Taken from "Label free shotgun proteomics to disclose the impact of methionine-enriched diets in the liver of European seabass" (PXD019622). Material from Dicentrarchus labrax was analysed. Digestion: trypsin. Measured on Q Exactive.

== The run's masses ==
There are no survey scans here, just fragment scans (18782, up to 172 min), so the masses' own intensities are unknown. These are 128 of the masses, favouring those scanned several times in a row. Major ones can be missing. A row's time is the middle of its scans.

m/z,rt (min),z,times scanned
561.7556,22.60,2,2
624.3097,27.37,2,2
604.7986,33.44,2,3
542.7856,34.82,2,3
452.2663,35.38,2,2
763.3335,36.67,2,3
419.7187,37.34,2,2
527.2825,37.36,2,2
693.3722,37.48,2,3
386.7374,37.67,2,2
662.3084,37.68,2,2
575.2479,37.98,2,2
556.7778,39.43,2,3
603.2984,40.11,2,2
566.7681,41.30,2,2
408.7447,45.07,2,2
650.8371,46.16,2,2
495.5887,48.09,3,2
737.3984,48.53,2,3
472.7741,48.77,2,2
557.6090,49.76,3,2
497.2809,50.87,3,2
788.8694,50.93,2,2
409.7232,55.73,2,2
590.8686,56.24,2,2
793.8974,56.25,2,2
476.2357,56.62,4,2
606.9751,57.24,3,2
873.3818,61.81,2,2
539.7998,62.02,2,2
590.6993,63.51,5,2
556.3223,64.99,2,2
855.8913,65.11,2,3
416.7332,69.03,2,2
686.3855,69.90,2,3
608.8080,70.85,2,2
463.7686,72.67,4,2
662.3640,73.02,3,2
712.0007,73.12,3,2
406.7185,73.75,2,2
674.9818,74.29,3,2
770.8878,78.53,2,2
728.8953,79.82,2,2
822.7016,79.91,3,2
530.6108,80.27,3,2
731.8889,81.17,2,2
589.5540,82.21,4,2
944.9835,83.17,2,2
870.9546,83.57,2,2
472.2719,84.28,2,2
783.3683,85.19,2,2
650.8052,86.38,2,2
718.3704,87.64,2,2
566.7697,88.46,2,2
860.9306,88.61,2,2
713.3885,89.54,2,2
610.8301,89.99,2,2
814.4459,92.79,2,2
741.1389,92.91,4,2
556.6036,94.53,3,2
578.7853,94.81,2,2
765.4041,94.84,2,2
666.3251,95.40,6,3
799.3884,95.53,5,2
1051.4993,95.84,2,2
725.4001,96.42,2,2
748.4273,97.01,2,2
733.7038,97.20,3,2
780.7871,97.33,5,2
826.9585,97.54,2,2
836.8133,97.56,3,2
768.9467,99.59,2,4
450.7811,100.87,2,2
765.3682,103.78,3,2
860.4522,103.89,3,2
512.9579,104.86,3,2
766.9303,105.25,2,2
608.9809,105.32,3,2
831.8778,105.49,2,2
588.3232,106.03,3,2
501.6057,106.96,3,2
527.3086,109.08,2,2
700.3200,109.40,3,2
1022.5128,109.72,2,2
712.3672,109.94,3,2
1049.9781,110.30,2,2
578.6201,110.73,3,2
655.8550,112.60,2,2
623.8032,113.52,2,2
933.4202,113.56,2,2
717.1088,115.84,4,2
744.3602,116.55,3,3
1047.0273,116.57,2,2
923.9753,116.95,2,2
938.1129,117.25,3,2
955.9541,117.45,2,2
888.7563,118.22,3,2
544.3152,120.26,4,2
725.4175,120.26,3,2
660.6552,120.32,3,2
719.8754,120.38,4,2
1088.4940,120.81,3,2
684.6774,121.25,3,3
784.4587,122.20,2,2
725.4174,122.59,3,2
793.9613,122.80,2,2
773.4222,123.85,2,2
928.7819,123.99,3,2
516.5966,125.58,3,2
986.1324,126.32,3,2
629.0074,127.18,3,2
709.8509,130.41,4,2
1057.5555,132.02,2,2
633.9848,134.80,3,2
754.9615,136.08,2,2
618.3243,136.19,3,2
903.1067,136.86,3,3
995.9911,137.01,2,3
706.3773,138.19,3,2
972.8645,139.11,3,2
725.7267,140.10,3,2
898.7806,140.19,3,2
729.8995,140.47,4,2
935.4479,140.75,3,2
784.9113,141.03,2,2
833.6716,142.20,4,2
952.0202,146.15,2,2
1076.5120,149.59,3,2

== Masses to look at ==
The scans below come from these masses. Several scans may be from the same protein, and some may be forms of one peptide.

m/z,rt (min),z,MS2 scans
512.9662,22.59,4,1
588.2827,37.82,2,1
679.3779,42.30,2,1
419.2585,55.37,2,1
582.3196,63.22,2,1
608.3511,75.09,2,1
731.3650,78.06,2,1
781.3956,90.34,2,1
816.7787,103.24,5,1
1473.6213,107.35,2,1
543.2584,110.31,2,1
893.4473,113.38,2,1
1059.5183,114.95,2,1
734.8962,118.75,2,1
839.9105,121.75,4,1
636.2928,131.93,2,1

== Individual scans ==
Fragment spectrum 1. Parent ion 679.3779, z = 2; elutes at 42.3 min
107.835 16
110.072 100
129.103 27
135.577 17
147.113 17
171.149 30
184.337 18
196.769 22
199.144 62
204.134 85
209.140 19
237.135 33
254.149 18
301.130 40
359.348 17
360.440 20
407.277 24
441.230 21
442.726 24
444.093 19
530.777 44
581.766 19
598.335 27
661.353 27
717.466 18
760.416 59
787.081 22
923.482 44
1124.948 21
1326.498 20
Hits:
  VVVHYVGTLADGK (confidence 99%)
From: peptidylprolyl isomerase (LOC127377443, A0A8C4IBI9)
Peak labels: y_1 at 147.113, y_2 at 204.134, y_7 at 661.353, y_8 at 760.416, y_9 at 923.482, y_10++ at 530.777, b_2 at 199.144, b_5 at 598.335, y_1-H2O at 129.103, a_2 at 171.149, internal VH-CO at 209.140, internal VH at 237.135, internal HY at 301.130, imm. H at 110.072

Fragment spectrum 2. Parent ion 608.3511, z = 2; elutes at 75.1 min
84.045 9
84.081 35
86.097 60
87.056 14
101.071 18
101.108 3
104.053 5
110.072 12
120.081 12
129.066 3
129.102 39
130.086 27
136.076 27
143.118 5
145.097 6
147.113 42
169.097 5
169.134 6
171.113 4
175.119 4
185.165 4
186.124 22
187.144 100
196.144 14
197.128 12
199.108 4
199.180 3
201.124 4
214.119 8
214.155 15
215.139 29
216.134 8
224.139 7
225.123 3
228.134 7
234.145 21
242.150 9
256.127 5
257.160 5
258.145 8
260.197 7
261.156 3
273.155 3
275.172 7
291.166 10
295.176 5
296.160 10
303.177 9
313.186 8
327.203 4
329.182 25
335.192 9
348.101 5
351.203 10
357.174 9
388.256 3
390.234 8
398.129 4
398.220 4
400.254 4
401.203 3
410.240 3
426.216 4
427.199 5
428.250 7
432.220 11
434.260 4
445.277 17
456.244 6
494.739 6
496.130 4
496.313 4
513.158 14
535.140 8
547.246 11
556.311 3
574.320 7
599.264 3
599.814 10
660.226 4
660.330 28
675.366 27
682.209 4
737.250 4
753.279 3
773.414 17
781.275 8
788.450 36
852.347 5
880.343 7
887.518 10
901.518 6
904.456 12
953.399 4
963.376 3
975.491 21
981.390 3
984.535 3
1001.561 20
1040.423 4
Hits:
  TLNVLTEGLQK (confidence 99%)
From: Complement C4B (Chido/Rodgers blood group) (LOC127366977, A0A8C4ES51)
Peak labels: y_1 at 147.113, y_2 at 275.172, y_3 at 388.256, y_4 at 445.277, y_5 at 574.320, y_6 at 675.366, y_7 at 788.450, y_8 at 887.518, y_9 at 1001.561, b_2 at 215.139, b_3 at 329.182, b_4 at 428.250, y_1-H2O at 129.102, y_1-NH3 at 130.086, y_2-H2O at 257.160, y_2-NH3 at 258.145, y_5-H2O at 556.311, y_9-NH3 at 984.535, b_2-H2O at 197.128, b_4-H2O at 410.240, a_2 at 187.144, a_4 at 400.254, internal LNV at 327.203, internal LTEG at 401.203, imm. E-H2O at 84.045, imm. K-NH3 at 84.081, imm. L/I at 86.097, imm. N at 87.056, imm. Q at 101.071, imm. K at 101.108

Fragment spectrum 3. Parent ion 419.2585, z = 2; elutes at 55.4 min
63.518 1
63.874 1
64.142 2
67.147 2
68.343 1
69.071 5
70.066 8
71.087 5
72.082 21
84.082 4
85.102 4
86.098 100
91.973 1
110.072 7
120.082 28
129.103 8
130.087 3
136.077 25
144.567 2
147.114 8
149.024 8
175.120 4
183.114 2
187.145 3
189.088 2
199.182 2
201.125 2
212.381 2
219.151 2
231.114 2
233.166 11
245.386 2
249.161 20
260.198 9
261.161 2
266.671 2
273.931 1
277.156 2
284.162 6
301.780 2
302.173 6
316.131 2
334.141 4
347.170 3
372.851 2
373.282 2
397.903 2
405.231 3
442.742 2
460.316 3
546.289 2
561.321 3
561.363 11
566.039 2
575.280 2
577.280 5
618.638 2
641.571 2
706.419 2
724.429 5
Hits:
  IYTSLLK (confidence 99%)
From: Catenin (cadherin-associated protein), delta 1 (A0A8C4H626)
Peak labels: y_1 at 147.114, y_2 at 260.198, y_3 at 373.282, y_4 at 460.316, y_5 at 561.363, y_6 at 724.429, b_2 at 277.156, y_1-H2O at 129.103, y_1-NH3 at 130.087, y_6-H2O at 706.419, a_2 at 249.161, internal SL-H2O at 183.114, internal TS at 189.088, internal SL at 201.125, internal TSL-H2O at 284.162, internal TSL at 302.173, imm. K-NH3 at 84.082, imm. L/I at 86.098, imm. Y at 136.077

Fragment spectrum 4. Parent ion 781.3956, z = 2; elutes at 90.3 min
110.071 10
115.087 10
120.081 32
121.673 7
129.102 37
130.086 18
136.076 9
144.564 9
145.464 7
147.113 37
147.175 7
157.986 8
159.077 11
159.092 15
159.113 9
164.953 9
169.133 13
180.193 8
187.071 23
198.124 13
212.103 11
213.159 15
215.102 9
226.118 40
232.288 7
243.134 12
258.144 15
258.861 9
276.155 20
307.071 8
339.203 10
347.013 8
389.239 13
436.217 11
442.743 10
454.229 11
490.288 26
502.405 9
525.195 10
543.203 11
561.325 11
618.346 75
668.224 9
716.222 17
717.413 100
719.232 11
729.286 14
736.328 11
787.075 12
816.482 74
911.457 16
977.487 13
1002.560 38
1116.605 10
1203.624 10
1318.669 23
Hits:
  GSVDSNWVVGATLEK (confidence 99%)
From: a variant or close relative of Translocase of outer mitochondrial membrane 40 homolog (yeast) (tomm40, A0A8C4DA18)
Peak labels: y_1 at 147.113, y_2 at 276.155, y_3 at 389.239, y_4 at 490.288, y_5 at 561.325, y_6 at 618.346, y_7 at 717.413, y_8 at 816.482, y_9 at 1002.560, y_10 at 1116.605, y_12 at 1318.669, y_1-H2O at 129.102, y_1-NH3 at 130.086, y_2-H2O at 258.144, b_3-H2O at 226.118, b_6-NH3 at 543.203, b_7-NH3 at 729.286, internal VD at 215.102, internal LE at 243.134, imm. W at 159.092

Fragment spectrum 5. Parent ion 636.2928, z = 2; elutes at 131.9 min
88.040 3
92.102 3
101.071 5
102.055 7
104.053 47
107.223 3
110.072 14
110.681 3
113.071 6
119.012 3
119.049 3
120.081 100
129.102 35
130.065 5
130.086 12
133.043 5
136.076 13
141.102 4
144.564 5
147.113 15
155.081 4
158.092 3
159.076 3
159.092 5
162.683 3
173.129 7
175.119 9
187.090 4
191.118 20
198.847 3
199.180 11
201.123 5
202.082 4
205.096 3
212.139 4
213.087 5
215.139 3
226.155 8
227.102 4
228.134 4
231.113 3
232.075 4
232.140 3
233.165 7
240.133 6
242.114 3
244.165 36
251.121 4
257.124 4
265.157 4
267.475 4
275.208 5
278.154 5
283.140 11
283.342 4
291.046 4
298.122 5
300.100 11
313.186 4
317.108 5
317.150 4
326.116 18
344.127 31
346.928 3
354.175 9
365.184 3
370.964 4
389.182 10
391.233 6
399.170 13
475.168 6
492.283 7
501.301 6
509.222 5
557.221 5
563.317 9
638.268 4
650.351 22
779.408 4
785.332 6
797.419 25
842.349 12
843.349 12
Hits:
  [Gln->pyro-Glu]-QTMMFSATFPK (confidence 99%)
From: RNA helicase (ddx3xa, A0A8C4H6Q7)
Peak labels: y_1 at 147.113, y_2 at 244.165, y_3 at 391.233, y_4 at 492.283, y_5 at 563.317, y_6 at 650.351, y_7 at 797.419, b_2 at 213.087, b_3 at 344.127, b_4 at 475.168, y_1-H2O at 129.102, y_1-NH3 at 130.086, y_2-H2O at 226.155, y_7-H2O at 779.408, b_3-H2O at 326.116, internal SA at 159.076, imm. Q at 101.071, imm. M at 104.053, imm. F at 120.081

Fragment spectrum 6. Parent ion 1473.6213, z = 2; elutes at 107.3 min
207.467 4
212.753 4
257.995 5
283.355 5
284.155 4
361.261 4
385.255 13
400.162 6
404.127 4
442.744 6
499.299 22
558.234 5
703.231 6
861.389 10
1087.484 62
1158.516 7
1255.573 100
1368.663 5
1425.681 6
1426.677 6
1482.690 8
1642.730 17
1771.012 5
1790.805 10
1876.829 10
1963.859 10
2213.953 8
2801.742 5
Hits:
  ADGC[Carbamidomethyl]TVESYSSFC[Carbamidomethyl]GGLPAPEC[Carbamidomethyl]SDNPLR (confidence 99%)
From: Alpha-aminoadipic semialdehyde synthase, mitochondrial (aass, A0A8C4FA07)
Peak labels: y_3 at 385.255, y_4 at 499.299, y_7 at 861.389, y_9 at 1087.484, y_10 at 1158.516, y_11 at 1255.573, y_12 at 1368.663, y_13 at 1425.681, y_14 at 1482.690, y_15 at 1642.730, y_17 at 1876.829, y_18 at 1963.859, y_20 at 2213.953, b_4 at 404.127, internal PEC[Carbamidomethyl]SDN at 703.231, y_13 isotope at 1426.677

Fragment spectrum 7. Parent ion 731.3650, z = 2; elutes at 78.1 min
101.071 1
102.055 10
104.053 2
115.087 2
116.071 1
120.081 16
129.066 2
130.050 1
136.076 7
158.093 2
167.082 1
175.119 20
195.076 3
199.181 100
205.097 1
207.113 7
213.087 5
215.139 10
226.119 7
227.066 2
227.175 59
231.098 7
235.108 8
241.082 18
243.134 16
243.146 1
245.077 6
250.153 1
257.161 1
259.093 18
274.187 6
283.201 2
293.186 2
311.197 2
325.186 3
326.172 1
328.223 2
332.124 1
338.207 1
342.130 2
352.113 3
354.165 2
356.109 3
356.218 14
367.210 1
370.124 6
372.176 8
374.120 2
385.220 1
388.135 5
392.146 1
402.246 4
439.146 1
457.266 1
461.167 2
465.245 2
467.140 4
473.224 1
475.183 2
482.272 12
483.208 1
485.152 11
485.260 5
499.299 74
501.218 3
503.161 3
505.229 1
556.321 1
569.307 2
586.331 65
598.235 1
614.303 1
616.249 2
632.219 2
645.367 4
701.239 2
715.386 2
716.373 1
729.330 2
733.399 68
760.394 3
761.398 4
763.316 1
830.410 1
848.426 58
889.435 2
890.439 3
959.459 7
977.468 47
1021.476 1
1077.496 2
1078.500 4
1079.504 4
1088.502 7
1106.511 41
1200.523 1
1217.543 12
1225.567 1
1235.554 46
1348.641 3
Hits:
  LLEEEDFSPQVR (confidence 99%)
From: Alpha-aminoadipic semialdehyde synthase, mitochondrial (aass, A0A8C4FA07)
Peak labels: y_1 at 175.119, y_2 at 274.187, y_3 at 402.246, y_4 at 499.299, y_5 at 586.331, y_6 at 733.399, y_7 at 848.426, y_8 at 977.468, y_9 at 1106.511, y_10 at 1235.554, y_11 at 1348.641, b_2 at 227.175, b_3 at 356.218, b_4 at 485.260, b_5 at 614.303, b_6 at 729.330, y_1-NH3 at 158.093, y_2-NH3 at 257.161, y_3-NH3 at 385.220, y_4-NH3 at 482.272, y_5-NH3 at 569.307, y_6-H2O at 715.386, y_6-NH3 at 716.373, y_7-H2O at 830.410, y_8-H2O at 959.459, y_9-H2O at 1088.502, y_10-H2O at 1217.543, b_3-H2O at 338.207, a_2 at 199.181, a_3 at 328.223, a_4 at 457.266, internal FS-CO at 207.113, internal LE-CO at 215.139, internal PQ at 226.119, internal ED-H2O at 227.066, internal EE-CO at 231.098, internal FS at 235.108, internal EE-H2O at 241.082, internal LE at 243.134, internal ED at 245.077, internal EE at 259.093, internal PQV at 325.186, internal LEE-H2O at 354.165, internal EED-H2O at 356.109, internal EEE-H2O at 370.124, internal LEE at 372.176, internal EED at 374.120, internal EEE at 388.135, internal EDF at 392.146, internal LEEE at 501.218, internal EEED at 503.161, imm. Q at 101.071, imm. E at 102.055, imm. F at 120.081

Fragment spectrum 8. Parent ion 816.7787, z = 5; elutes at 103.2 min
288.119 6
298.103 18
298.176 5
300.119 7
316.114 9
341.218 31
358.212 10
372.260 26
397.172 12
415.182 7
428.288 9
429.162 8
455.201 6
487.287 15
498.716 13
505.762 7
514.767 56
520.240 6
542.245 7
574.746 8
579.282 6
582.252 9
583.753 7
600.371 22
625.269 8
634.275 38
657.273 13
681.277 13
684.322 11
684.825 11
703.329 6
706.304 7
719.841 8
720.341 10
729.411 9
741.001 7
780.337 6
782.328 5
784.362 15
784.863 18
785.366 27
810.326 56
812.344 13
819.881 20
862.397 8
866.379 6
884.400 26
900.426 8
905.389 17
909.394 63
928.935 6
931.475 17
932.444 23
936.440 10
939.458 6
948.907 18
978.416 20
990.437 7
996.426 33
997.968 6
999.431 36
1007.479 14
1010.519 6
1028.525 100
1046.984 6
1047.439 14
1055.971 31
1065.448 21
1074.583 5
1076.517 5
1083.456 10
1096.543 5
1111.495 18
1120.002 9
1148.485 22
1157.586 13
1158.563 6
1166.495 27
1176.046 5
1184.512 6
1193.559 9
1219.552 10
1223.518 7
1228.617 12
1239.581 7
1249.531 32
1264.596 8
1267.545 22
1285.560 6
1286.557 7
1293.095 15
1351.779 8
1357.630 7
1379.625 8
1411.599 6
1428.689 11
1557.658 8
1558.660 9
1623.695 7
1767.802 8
Hits:
  [Acetyl]-ADSVEHEVSSTTPLFSEEVHHYQAEAEPDSELDKPK (confidence 99%)
From: Reticulon (LOC127350257, A0A8P4G919)
Peak labels: y_3 at 372.260, y_4 at 487.287, y_5 at 600.371, y_6 at 729.411, y_8 at 931.475, y_9 at 1028.525, y_9++ at 514.767, y_10++ at 579.282, y_11 at 1228.617, y_13 at 1428.689, y_16++ at 928.935, y_20++ at 1176.046, y_20+++ at 784.362, y_21++ at 1219.552, y_22++ at 1293.095, y_22+++ at 862.397, y_24+++ at 932.444, b_3 at 316.114, b_4 at 415.182, b_6 at 681.277, b_7 at 810.326, b_8 at 909.394, b_8++ at 455.201, b_9 at 996.426, b_9++ at 498.716, b_10 at 1083.456, b_11 at 1184.512, b_12 at 1285.560, y_9-H2O at 1010.519, y_9-H2O++ at 505.762, b_3-H2O at 298.103, b_4-H2O at 397.172, b_9-H2O at 978.416, b_10-H2O at 1065.448, b_11-H2O at 1166.495, b_11-H2O++ at 583.753, b_12-H2O at 1267.545, b_12-H2O++ at 634.275, b_29-H2O++ at 1623.695, a_3 at 288.119, a_7 at 782.328, internal PDS at 300.119, internal PLF at 358.212, internal EPDS at 429.162, internal PDSEL at 542.245, internal PDSELD at 657.273, internal PLFSEE at 703.329, b_12 isotope at 1286.557
Apparently also in the isolation window: VLQLTSWDEDAWANKDTEAMK/3 at m/z 817.72, with b_3 at 341.218, y_8 at 936.440, y_9 at 1007.479, y_10 at 1193.559, y_11 at 1264.596, y_12 at 1379.625

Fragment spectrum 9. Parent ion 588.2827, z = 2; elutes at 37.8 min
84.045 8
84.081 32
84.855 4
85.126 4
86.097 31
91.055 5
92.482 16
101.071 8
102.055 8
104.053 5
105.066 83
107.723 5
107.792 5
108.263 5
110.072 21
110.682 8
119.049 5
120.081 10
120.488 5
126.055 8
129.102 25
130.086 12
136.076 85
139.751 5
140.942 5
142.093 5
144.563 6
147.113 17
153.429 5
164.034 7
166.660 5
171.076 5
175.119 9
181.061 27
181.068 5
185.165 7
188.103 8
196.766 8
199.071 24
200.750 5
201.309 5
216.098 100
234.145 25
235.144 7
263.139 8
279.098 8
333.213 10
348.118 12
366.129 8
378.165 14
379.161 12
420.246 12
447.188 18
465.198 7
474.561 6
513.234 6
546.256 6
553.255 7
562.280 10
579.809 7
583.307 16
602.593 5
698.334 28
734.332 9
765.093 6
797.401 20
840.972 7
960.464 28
Hits:
  SQYVDYSVSK (confidence 99%)
From: H/ACA ribonucleoprotein complex subunit DKC1 (dkc1, A0A8C4E0R6)
Peak labels: y_1 at 147.113, y_2 at 234.145, y_3 at 333.213, y_4 at 420.246, y_5 at 583.307, y_6 at 698.334, y_7 at 797.401, y_8 at 960.464, b_2 at 216.098, b_3 at 379.161, y_1-H2O at 129.102, y_1-NH3 at 130.086, b_2-NH3 at 199.071, a_2 at 188.103, internal YV-CO at 235.144, internal YV at 263.139, internal DY at 279.098, internal DYS-H2O at 348.118, internal DYS at 366.129, internal YVD at 378.165, internal VDYS at 465.198, imm. Q-NH3 at 84.045, imm. K-NH3 at 84.081, imm. Q at 101.071, imm. Y at 136.076

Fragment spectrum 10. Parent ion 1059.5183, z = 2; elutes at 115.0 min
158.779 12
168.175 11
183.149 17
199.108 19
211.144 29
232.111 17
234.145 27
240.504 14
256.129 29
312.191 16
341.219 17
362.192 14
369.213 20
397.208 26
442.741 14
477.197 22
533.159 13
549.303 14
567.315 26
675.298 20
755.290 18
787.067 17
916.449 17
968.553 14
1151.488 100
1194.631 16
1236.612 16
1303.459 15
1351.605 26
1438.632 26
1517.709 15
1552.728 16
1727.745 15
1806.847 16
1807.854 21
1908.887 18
Hits:
  LPTPSALSSLPYTDYDYSK (confidence 99%)
From: 3-hydroxy-3-methylglutaryl coenzyme A reductase (hmgcra, A0A8C4INR7)
Peak labels: y_2 at 234.145, y_3 at 397.208, y_5 at 675.298, y_9 at 1151.488, y_11 at 1351.605, y_12 at 1438.632, y_16 at 1806.847, b_2 at 211.144, b_3 at 312.191, b_6 at 567.315, b_6-H2O at 549.303, a_2 at 183.149, internal PT at 199.108, internal PSA at 256.129, internal PSAL at 369.213, internal PYTD at 477.197, internal PYTDYD at 755.290, y_16 isotope at 1807.854

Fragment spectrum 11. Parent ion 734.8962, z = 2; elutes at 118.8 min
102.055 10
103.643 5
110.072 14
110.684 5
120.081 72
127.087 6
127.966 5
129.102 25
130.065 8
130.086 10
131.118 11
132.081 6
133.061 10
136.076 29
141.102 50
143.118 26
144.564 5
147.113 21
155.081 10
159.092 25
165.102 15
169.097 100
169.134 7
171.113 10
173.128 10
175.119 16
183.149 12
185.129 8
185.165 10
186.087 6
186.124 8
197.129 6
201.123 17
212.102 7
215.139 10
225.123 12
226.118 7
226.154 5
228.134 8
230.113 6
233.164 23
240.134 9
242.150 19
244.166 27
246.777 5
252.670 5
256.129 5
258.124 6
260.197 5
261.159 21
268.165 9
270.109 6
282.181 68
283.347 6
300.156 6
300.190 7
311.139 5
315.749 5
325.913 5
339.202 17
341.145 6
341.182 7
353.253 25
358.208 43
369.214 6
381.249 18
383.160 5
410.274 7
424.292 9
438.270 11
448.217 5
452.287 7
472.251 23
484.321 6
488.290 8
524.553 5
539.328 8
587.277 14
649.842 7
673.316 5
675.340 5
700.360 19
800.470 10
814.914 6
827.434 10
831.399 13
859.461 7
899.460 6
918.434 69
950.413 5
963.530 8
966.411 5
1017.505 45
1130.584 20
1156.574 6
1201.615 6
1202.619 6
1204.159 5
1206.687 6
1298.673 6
Hits:
  GIPALVSMLDNPNK (confidence 99%)
From: Catenin (cadherin-associated protein), delta 1 (A0A8C4H626)
Peak labels: y_1 at 147.113, y_2 at 261.159, y_3 at 358.208, y_4 at 472.251, y_5 at 587.277, y_6 at 700.360, y_7 at 831.399, y_8 at 918.434, y_9 at 1017.505, y_10 at 1130.584, y_11 at 1201.615, y_12 at 1298.673, y_12++ at 649.842, b_2 at 171.113, b_3 at 268.165, b_4 at 339.202, b_5 at 452.287, y_1-H2O at 129.102, y_1-NH3 at 130.086, y_3-NH3 at 341.182, a_2 at 143.118, a_5 at 424.292, internal IPA at 282.181, internal LVS at 300.190, internal PALV at 381.249, y_11 isotope at 1202.619

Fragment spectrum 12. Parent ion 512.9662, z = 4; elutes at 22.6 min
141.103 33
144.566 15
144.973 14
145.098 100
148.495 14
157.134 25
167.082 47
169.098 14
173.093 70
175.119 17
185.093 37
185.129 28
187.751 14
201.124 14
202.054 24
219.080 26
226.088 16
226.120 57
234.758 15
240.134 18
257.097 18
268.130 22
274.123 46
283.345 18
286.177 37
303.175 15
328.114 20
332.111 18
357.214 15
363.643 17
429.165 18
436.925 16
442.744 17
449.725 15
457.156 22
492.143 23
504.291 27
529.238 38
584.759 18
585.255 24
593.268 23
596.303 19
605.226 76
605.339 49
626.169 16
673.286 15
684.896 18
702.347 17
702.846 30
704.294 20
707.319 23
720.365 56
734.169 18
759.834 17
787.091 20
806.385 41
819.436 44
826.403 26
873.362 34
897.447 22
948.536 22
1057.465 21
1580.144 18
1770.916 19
Hits:
  LC[Carbamidomethyl]SEDVC[Carbamidomethyl]QC[Carbamidomethyl]AERPC[Carbamidomethyl]HK (confidence 90%)
From: Complement C4B (Chido/Rodgers blood group) (LOC127366977, A0A8C4ES51)
Peak labels: y_6 at 826.403, y_7 at 897.447, y_8 at 1057.465, y_8++ at 529.238, y_9++ at 593.268, y_10++ at 673.286, b_2 at 274.123, b_5 at 605.226, b_6 at 704.294, y_9-NH3++ at 584.759, y_9-NH3++ isotope at 585.255

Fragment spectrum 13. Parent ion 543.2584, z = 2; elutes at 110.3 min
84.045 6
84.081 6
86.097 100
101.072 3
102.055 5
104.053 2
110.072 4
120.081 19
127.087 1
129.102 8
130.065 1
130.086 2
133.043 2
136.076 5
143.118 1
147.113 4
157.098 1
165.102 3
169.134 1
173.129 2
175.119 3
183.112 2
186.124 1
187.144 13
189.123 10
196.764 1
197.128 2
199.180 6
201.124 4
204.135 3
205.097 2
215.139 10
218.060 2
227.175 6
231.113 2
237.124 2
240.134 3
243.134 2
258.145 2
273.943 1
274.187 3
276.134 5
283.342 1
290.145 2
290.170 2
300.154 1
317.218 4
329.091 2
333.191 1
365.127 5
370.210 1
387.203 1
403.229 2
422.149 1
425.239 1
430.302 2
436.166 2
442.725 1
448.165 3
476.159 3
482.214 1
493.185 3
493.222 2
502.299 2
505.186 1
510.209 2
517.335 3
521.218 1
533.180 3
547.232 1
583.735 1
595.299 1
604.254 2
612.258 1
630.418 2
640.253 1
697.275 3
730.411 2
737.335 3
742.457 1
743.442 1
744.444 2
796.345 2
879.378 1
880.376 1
Hits:
  FQC[Carbamidomethyl]GFGVTIG (confidence 99%)
From: Translocase of outer mitochondrial membrane 40 homolog (yeast) (tomm40, A0A8C4DA18)
Peak labels: y_2 at 189.123, y_3 at 290.170, b_2 at 276.134, b_3 at 436.166, b_4 at 493.185, b_5 at 640.253, b_6 at 697.275, b_7 at 796.345, b_4-NH3 at 476.159, b_8-H2O at 879.378, a_5 at 612.258, internal GV-CO at 129.102, internal GV at 157.098, internal VT-CO at 173.129, internal VT-H2O at 183.112, internal TI-CO at 187.144, internal TI-H2O at 197.128, internal VT at 201.124, internal GF at 205.097, internal TI at 215.139, internal C[Carbamidomethyl]G at 218.060, internal GVT-H2O at 240.134, internal GVT at 258.145, internal C[Carbamidomethyl]GF at 365.127, internal C[Carbamidomethyl]GFG at 422.149, imm. Q-NH3 at 84.045, imm. L/I at 86.097, imm. Q at 101.072, imm. F at 120.081, imm. C(cam) at 133.043, b_8-H2O isotope at 880.376
Apparently also in the isolation window: EFNHINLELSLLGK/3 at m/z 542.97, with y_1 at 147.113, y_2 at 204.135, y_3 at 317.218, y_4 at 430.302, y_5 at 517.335, y_6 at 630.418

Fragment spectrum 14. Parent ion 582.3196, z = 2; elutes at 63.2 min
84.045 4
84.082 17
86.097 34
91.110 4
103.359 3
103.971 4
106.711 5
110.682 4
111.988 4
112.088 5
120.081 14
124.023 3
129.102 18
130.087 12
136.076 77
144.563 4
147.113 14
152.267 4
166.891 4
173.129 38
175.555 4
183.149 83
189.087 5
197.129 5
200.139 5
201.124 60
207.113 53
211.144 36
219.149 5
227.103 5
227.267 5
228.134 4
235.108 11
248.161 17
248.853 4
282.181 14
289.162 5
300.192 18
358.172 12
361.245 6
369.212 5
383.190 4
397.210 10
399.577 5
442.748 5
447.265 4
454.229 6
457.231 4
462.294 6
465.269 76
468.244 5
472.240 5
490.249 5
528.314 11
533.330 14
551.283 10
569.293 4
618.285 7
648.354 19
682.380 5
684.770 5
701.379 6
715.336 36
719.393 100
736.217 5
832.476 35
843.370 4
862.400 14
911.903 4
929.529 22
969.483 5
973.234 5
Hits:
  AYPLADATLTK (confidence 99%)
From: NHP2-like protein 1 (snu13b, A0A8C4FFH1)
Peak labels: y_1 at 147.113, y_2 at 248.161, y_3 at 361.245, y_4 at 462.294, y_5 at 533.330, y_6 at 648.354, y_7 at 719.393, y_8 at 832.476, y_9 at 929.529, y_9++ at 465.269, b_2 at 235.108, y_1-H2O at 129.102, y_1-NH3 at 130.087, y_7-H2O at 701.379, a_2 at 207.113, internal PL-CO at 183.149, internal PL at 211.144, internal PLA at 282.181, internal PLAD at 397.210, internal PLADA at 468.244, internal PLADAT at 569.293, imm. K-NH3 at 84.082, imm. L/I at 86.097, imm. Y at 136.076

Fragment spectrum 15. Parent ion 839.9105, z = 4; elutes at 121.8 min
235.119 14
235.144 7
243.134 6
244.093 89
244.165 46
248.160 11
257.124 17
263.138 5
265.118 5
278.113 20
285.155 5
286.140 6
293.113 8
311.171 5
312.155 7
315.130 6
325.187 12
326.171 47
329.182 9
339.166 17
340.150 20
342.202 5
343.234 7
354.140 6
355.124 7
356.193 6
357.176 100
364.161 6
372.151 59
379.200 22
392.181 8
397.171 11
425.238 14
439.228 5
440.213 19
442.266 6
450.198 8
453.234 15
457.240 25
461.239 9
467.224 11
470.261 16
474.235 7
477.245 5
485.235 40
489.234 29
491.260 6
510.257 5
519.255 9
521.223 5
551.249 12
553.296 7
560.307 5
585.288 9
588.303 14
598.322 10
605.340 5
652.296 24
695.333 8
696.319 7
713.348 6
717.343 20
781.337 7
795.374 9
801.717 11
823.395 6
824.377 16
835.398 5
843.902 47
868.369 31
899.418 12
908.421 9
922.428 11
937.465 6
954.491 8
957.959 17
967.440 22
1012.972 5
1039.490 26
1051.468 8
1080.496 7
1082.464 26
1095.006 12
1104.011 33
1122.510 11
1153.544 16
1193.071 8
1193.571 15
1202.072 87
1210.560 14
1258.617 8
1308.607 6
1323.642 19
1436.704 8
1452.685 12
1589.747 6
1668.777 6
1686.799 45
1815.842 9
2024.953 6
Hits:
  GAQDILNELPVEYVEPHELKDVSETGDMTK (confidence 99%)
From: Alpha-aminoadipic semialdehyde synthase, mitochondrial (aass, A0A8C4FA07)
Peak labels: y_2 at 248.160, y_3 at 379.200, y_5 at 551.249, y_6 at 652.296, y_7 at 781.337, y_8 at 868.369, y_9 at 967.440, y_10 at 1082.464, y_11 at 1210.560, y_12 at 1323.642, y_13 at 1452.685, y_14 at 1589.747, y_14++ at 795.374, y_15 at 1686.799, y_15++ at 843.902, y_16 at 1815.842, y_16++ at 908.421, y_17++ at 957.959, y_18++ at 1039.490, y_19++ at 1104.011, y_20++ at 1153.544, y_21++ at 1202.072, y_21+++ at 801.717, y_22++ at 1258.617, y_25++ at 1436.704, b_3 at 257.124, b_4 at 372.151, b_5 at 485.235, b_6 at 598.322, b_9 at 954.491, y_15-H2O at 1668.777, y_16-H2O++ at 899.418, y_19-H2O++ at 1095.006, y_21-H2O++ at 1193.071, b_4-H2O at 354.140, b_4-NH3 at 355.124, b_5-H2O at 467.224, b_7-NH3 at 695.333, b_8-H2O at 823.395, b_8-NH3 at 824.377, b_9-NH3 at 937.465, a_5 at 457.240, internal PH at 235.119, internal YV-CO at 235.144, internal EL at 243.134, internal QD at 244.093, internal YV at 263.138, internal EY-CO at 265.118, internal EY at 293.113, internal AQD at 315.130, internal PVE at 326.171, internal DIL at 342.202, internal QDI at 357.176, internal EPH at 364.161, internal VEY at 392.181, internal QDIL at 470.261, internal PHEL at 477.245, internal PVEY at 489.234, internal EYVE at 521.223, internal PVEYV at 588.303, internal PHELK at 605.340, internal PVEYVE at 717.343, y_21-H2O++ isotope at 1193.571

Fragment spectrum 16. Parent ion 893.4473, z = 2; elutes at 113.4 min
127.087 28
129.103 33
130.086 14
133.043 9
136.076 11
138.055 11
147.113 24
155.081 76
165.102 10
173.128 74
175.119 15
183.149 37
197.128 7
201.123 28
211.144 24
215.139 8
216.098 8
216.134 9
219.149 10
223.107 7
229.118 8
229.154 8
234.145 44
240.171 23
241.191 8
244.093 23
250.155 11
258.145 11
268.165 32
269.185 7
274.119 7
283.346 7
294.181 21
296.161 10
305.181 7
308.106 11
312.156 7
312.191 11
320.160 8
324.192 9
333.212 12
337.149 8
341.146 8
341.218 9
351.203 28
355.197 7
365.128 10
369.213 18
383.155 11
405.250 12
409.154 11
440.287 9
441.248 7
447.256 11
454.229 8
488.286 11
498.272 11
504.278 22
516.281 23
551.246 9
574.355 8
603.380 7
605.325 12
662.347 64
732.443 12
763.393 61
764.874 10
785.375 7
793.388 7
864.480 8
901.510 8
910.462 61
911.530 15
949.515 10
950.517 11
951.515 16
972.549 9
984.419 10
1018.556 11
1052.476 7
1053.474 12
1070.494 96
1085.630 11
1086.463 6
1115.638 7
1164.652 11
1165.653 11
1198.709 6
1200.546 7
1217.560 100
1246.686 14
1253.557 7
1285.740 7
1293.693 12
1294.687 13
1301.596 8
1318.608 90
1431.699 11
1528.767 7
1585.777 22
Hits:
  SIGPLTFC[Carbamidomethyl]FTGTGNVSK (confidence 99%)
From: Alpha-aminoadipic semialdehyde synthase, mitochondrial (aass, A0A8C4FA07)
Peak labels: y_1 at 147.113, y_2 at 234.145, y_3 at 333.212, y_4 at 447.256, y_5 at 504.278, y_6 at 605.325, y_7 at 662.347, y_8 at 763.393, y_9 at 910.462, y_10 at 1070.494, y_11 at 1217.560, y_12 at 1318.608, y_13 at 1431.699, y_14++ at 764.874, y_15 at 1585.777, y_15++ at 793.388, b_2 at 201.123, b_3 at 258.145, b_4 at 355.197, y_1-H2O at 129.103, y_1-NH3 at 130.086, y_2-H2O at 216.134, y_10-H2O at 1052.476, y_10-NH3 at 1053.474, a_2 at 173.128, internal GP-CO at 127.087, internal GP at 155.081, internal PL-CO at 183.149, internal LT-H2O at 197.128, internal PL at 211.144, internal LT at 215.139, internal GTG at 216.098, internal IGP at 268.165, internal PLT-H2O at 294.181, internal FC[Carbamidomethyl] at 308.106, internal PLT at 312.191, internal GPLT at 369.213, internal TFC[Carbamidomethyl] at 409.154, imm. C(cam) at 133.043

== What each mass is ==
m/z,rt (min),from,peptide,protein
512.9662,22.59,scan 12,LC[Carbamidomethyl]SEDVC[Carbamidomethyl]QC[Carbamidomethyl]AERPC[Carbamidomethyl]HK,Complement C4B (Chido/Rodgers blood group) (A0A8C4ES51)
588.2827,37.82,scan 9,SQYVDYSVSK,dkc1
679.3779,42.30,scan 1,VVVHYVGTLADGK,peptidylprolyl isomerase (A0A8C4IBI9)
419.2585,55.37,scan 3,IYTSLLK,"Catenin (cadherin-associated protein), delta 1 (A0A8C4H626)"
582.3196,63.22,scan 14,AYPLADATLTK,snu13b
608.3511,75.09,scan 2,TLNVLTEGLQK,Complement C4B (Chido/Rodgers blood group) (A0A8C4ES51)
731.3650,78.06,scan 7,LLEEEDFSPQVR,aass
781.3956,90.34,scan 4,GSVDSNWVVGATLEK,a variant or close relative of tomm40
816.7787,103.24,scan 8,[Acetyl]-ADSVEHEVSSTTPLFSEEVHHYQAEAEPDSELDKPK,Reticulon (A0A8P4G919)
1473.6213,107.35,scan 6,ADGC[Carbamidomethyl]TVESYSSFC[Carbamidomethyl]GGLPAPEC[Carbamidomethyl]SDNPLR,aass
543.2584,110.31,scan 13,FQC[Carbamidomethyl]GFGVTIG,tomm40
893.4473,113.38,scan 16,SIGPLTFC[Carbamidomethyl]FTGTGNVSK,aass
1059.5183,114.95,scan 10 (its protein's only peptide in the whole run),LPTPSALSSLPYTDYDYSK,hmgcra (rests on one peptide)
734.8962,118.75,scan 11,GIPALVSMLDNPNK,"Catenin (cadherin-associated protein), delta 1 (A0A8C4H626)"
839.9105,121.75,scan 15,GAQDILNELPVEYVEPHELKDVSETGDMTK,aass
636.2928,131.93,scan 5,[Gln->pyro-Glu]-QTMMFSATFPK,ddx3xa

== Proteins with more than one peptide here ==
- Scans 2 and 12: 2 peptides of Complement C4B (Chido/Rodgers blood group) (LOC127366977, A0A8C4ES51). These scans cover residues 916-926 and 1545-1560 of its 1708 residues.
- Scans 3 and 11: 2 peptides of Catenin (cadherin-associated protein), delta 1 (A0A8C4H626). These scans cover residues 399-412 and 663-669 of its 934 residues.
- Scans 4 and 13: 2 peptides of Translocase of outer mitochondrial membrane 40 homolog (yeast) (tomm40, A0A8C4DA18) or of its close relatives.
- Scans 6, 7, 15 and 16: 4 peptides of Alpha-aminoadipic semialdehyde synthase, mitochondrial (aass, A0A8C4FA07). These scans cover residues 216-262, 447-458 and 635-661 of its 940 residues.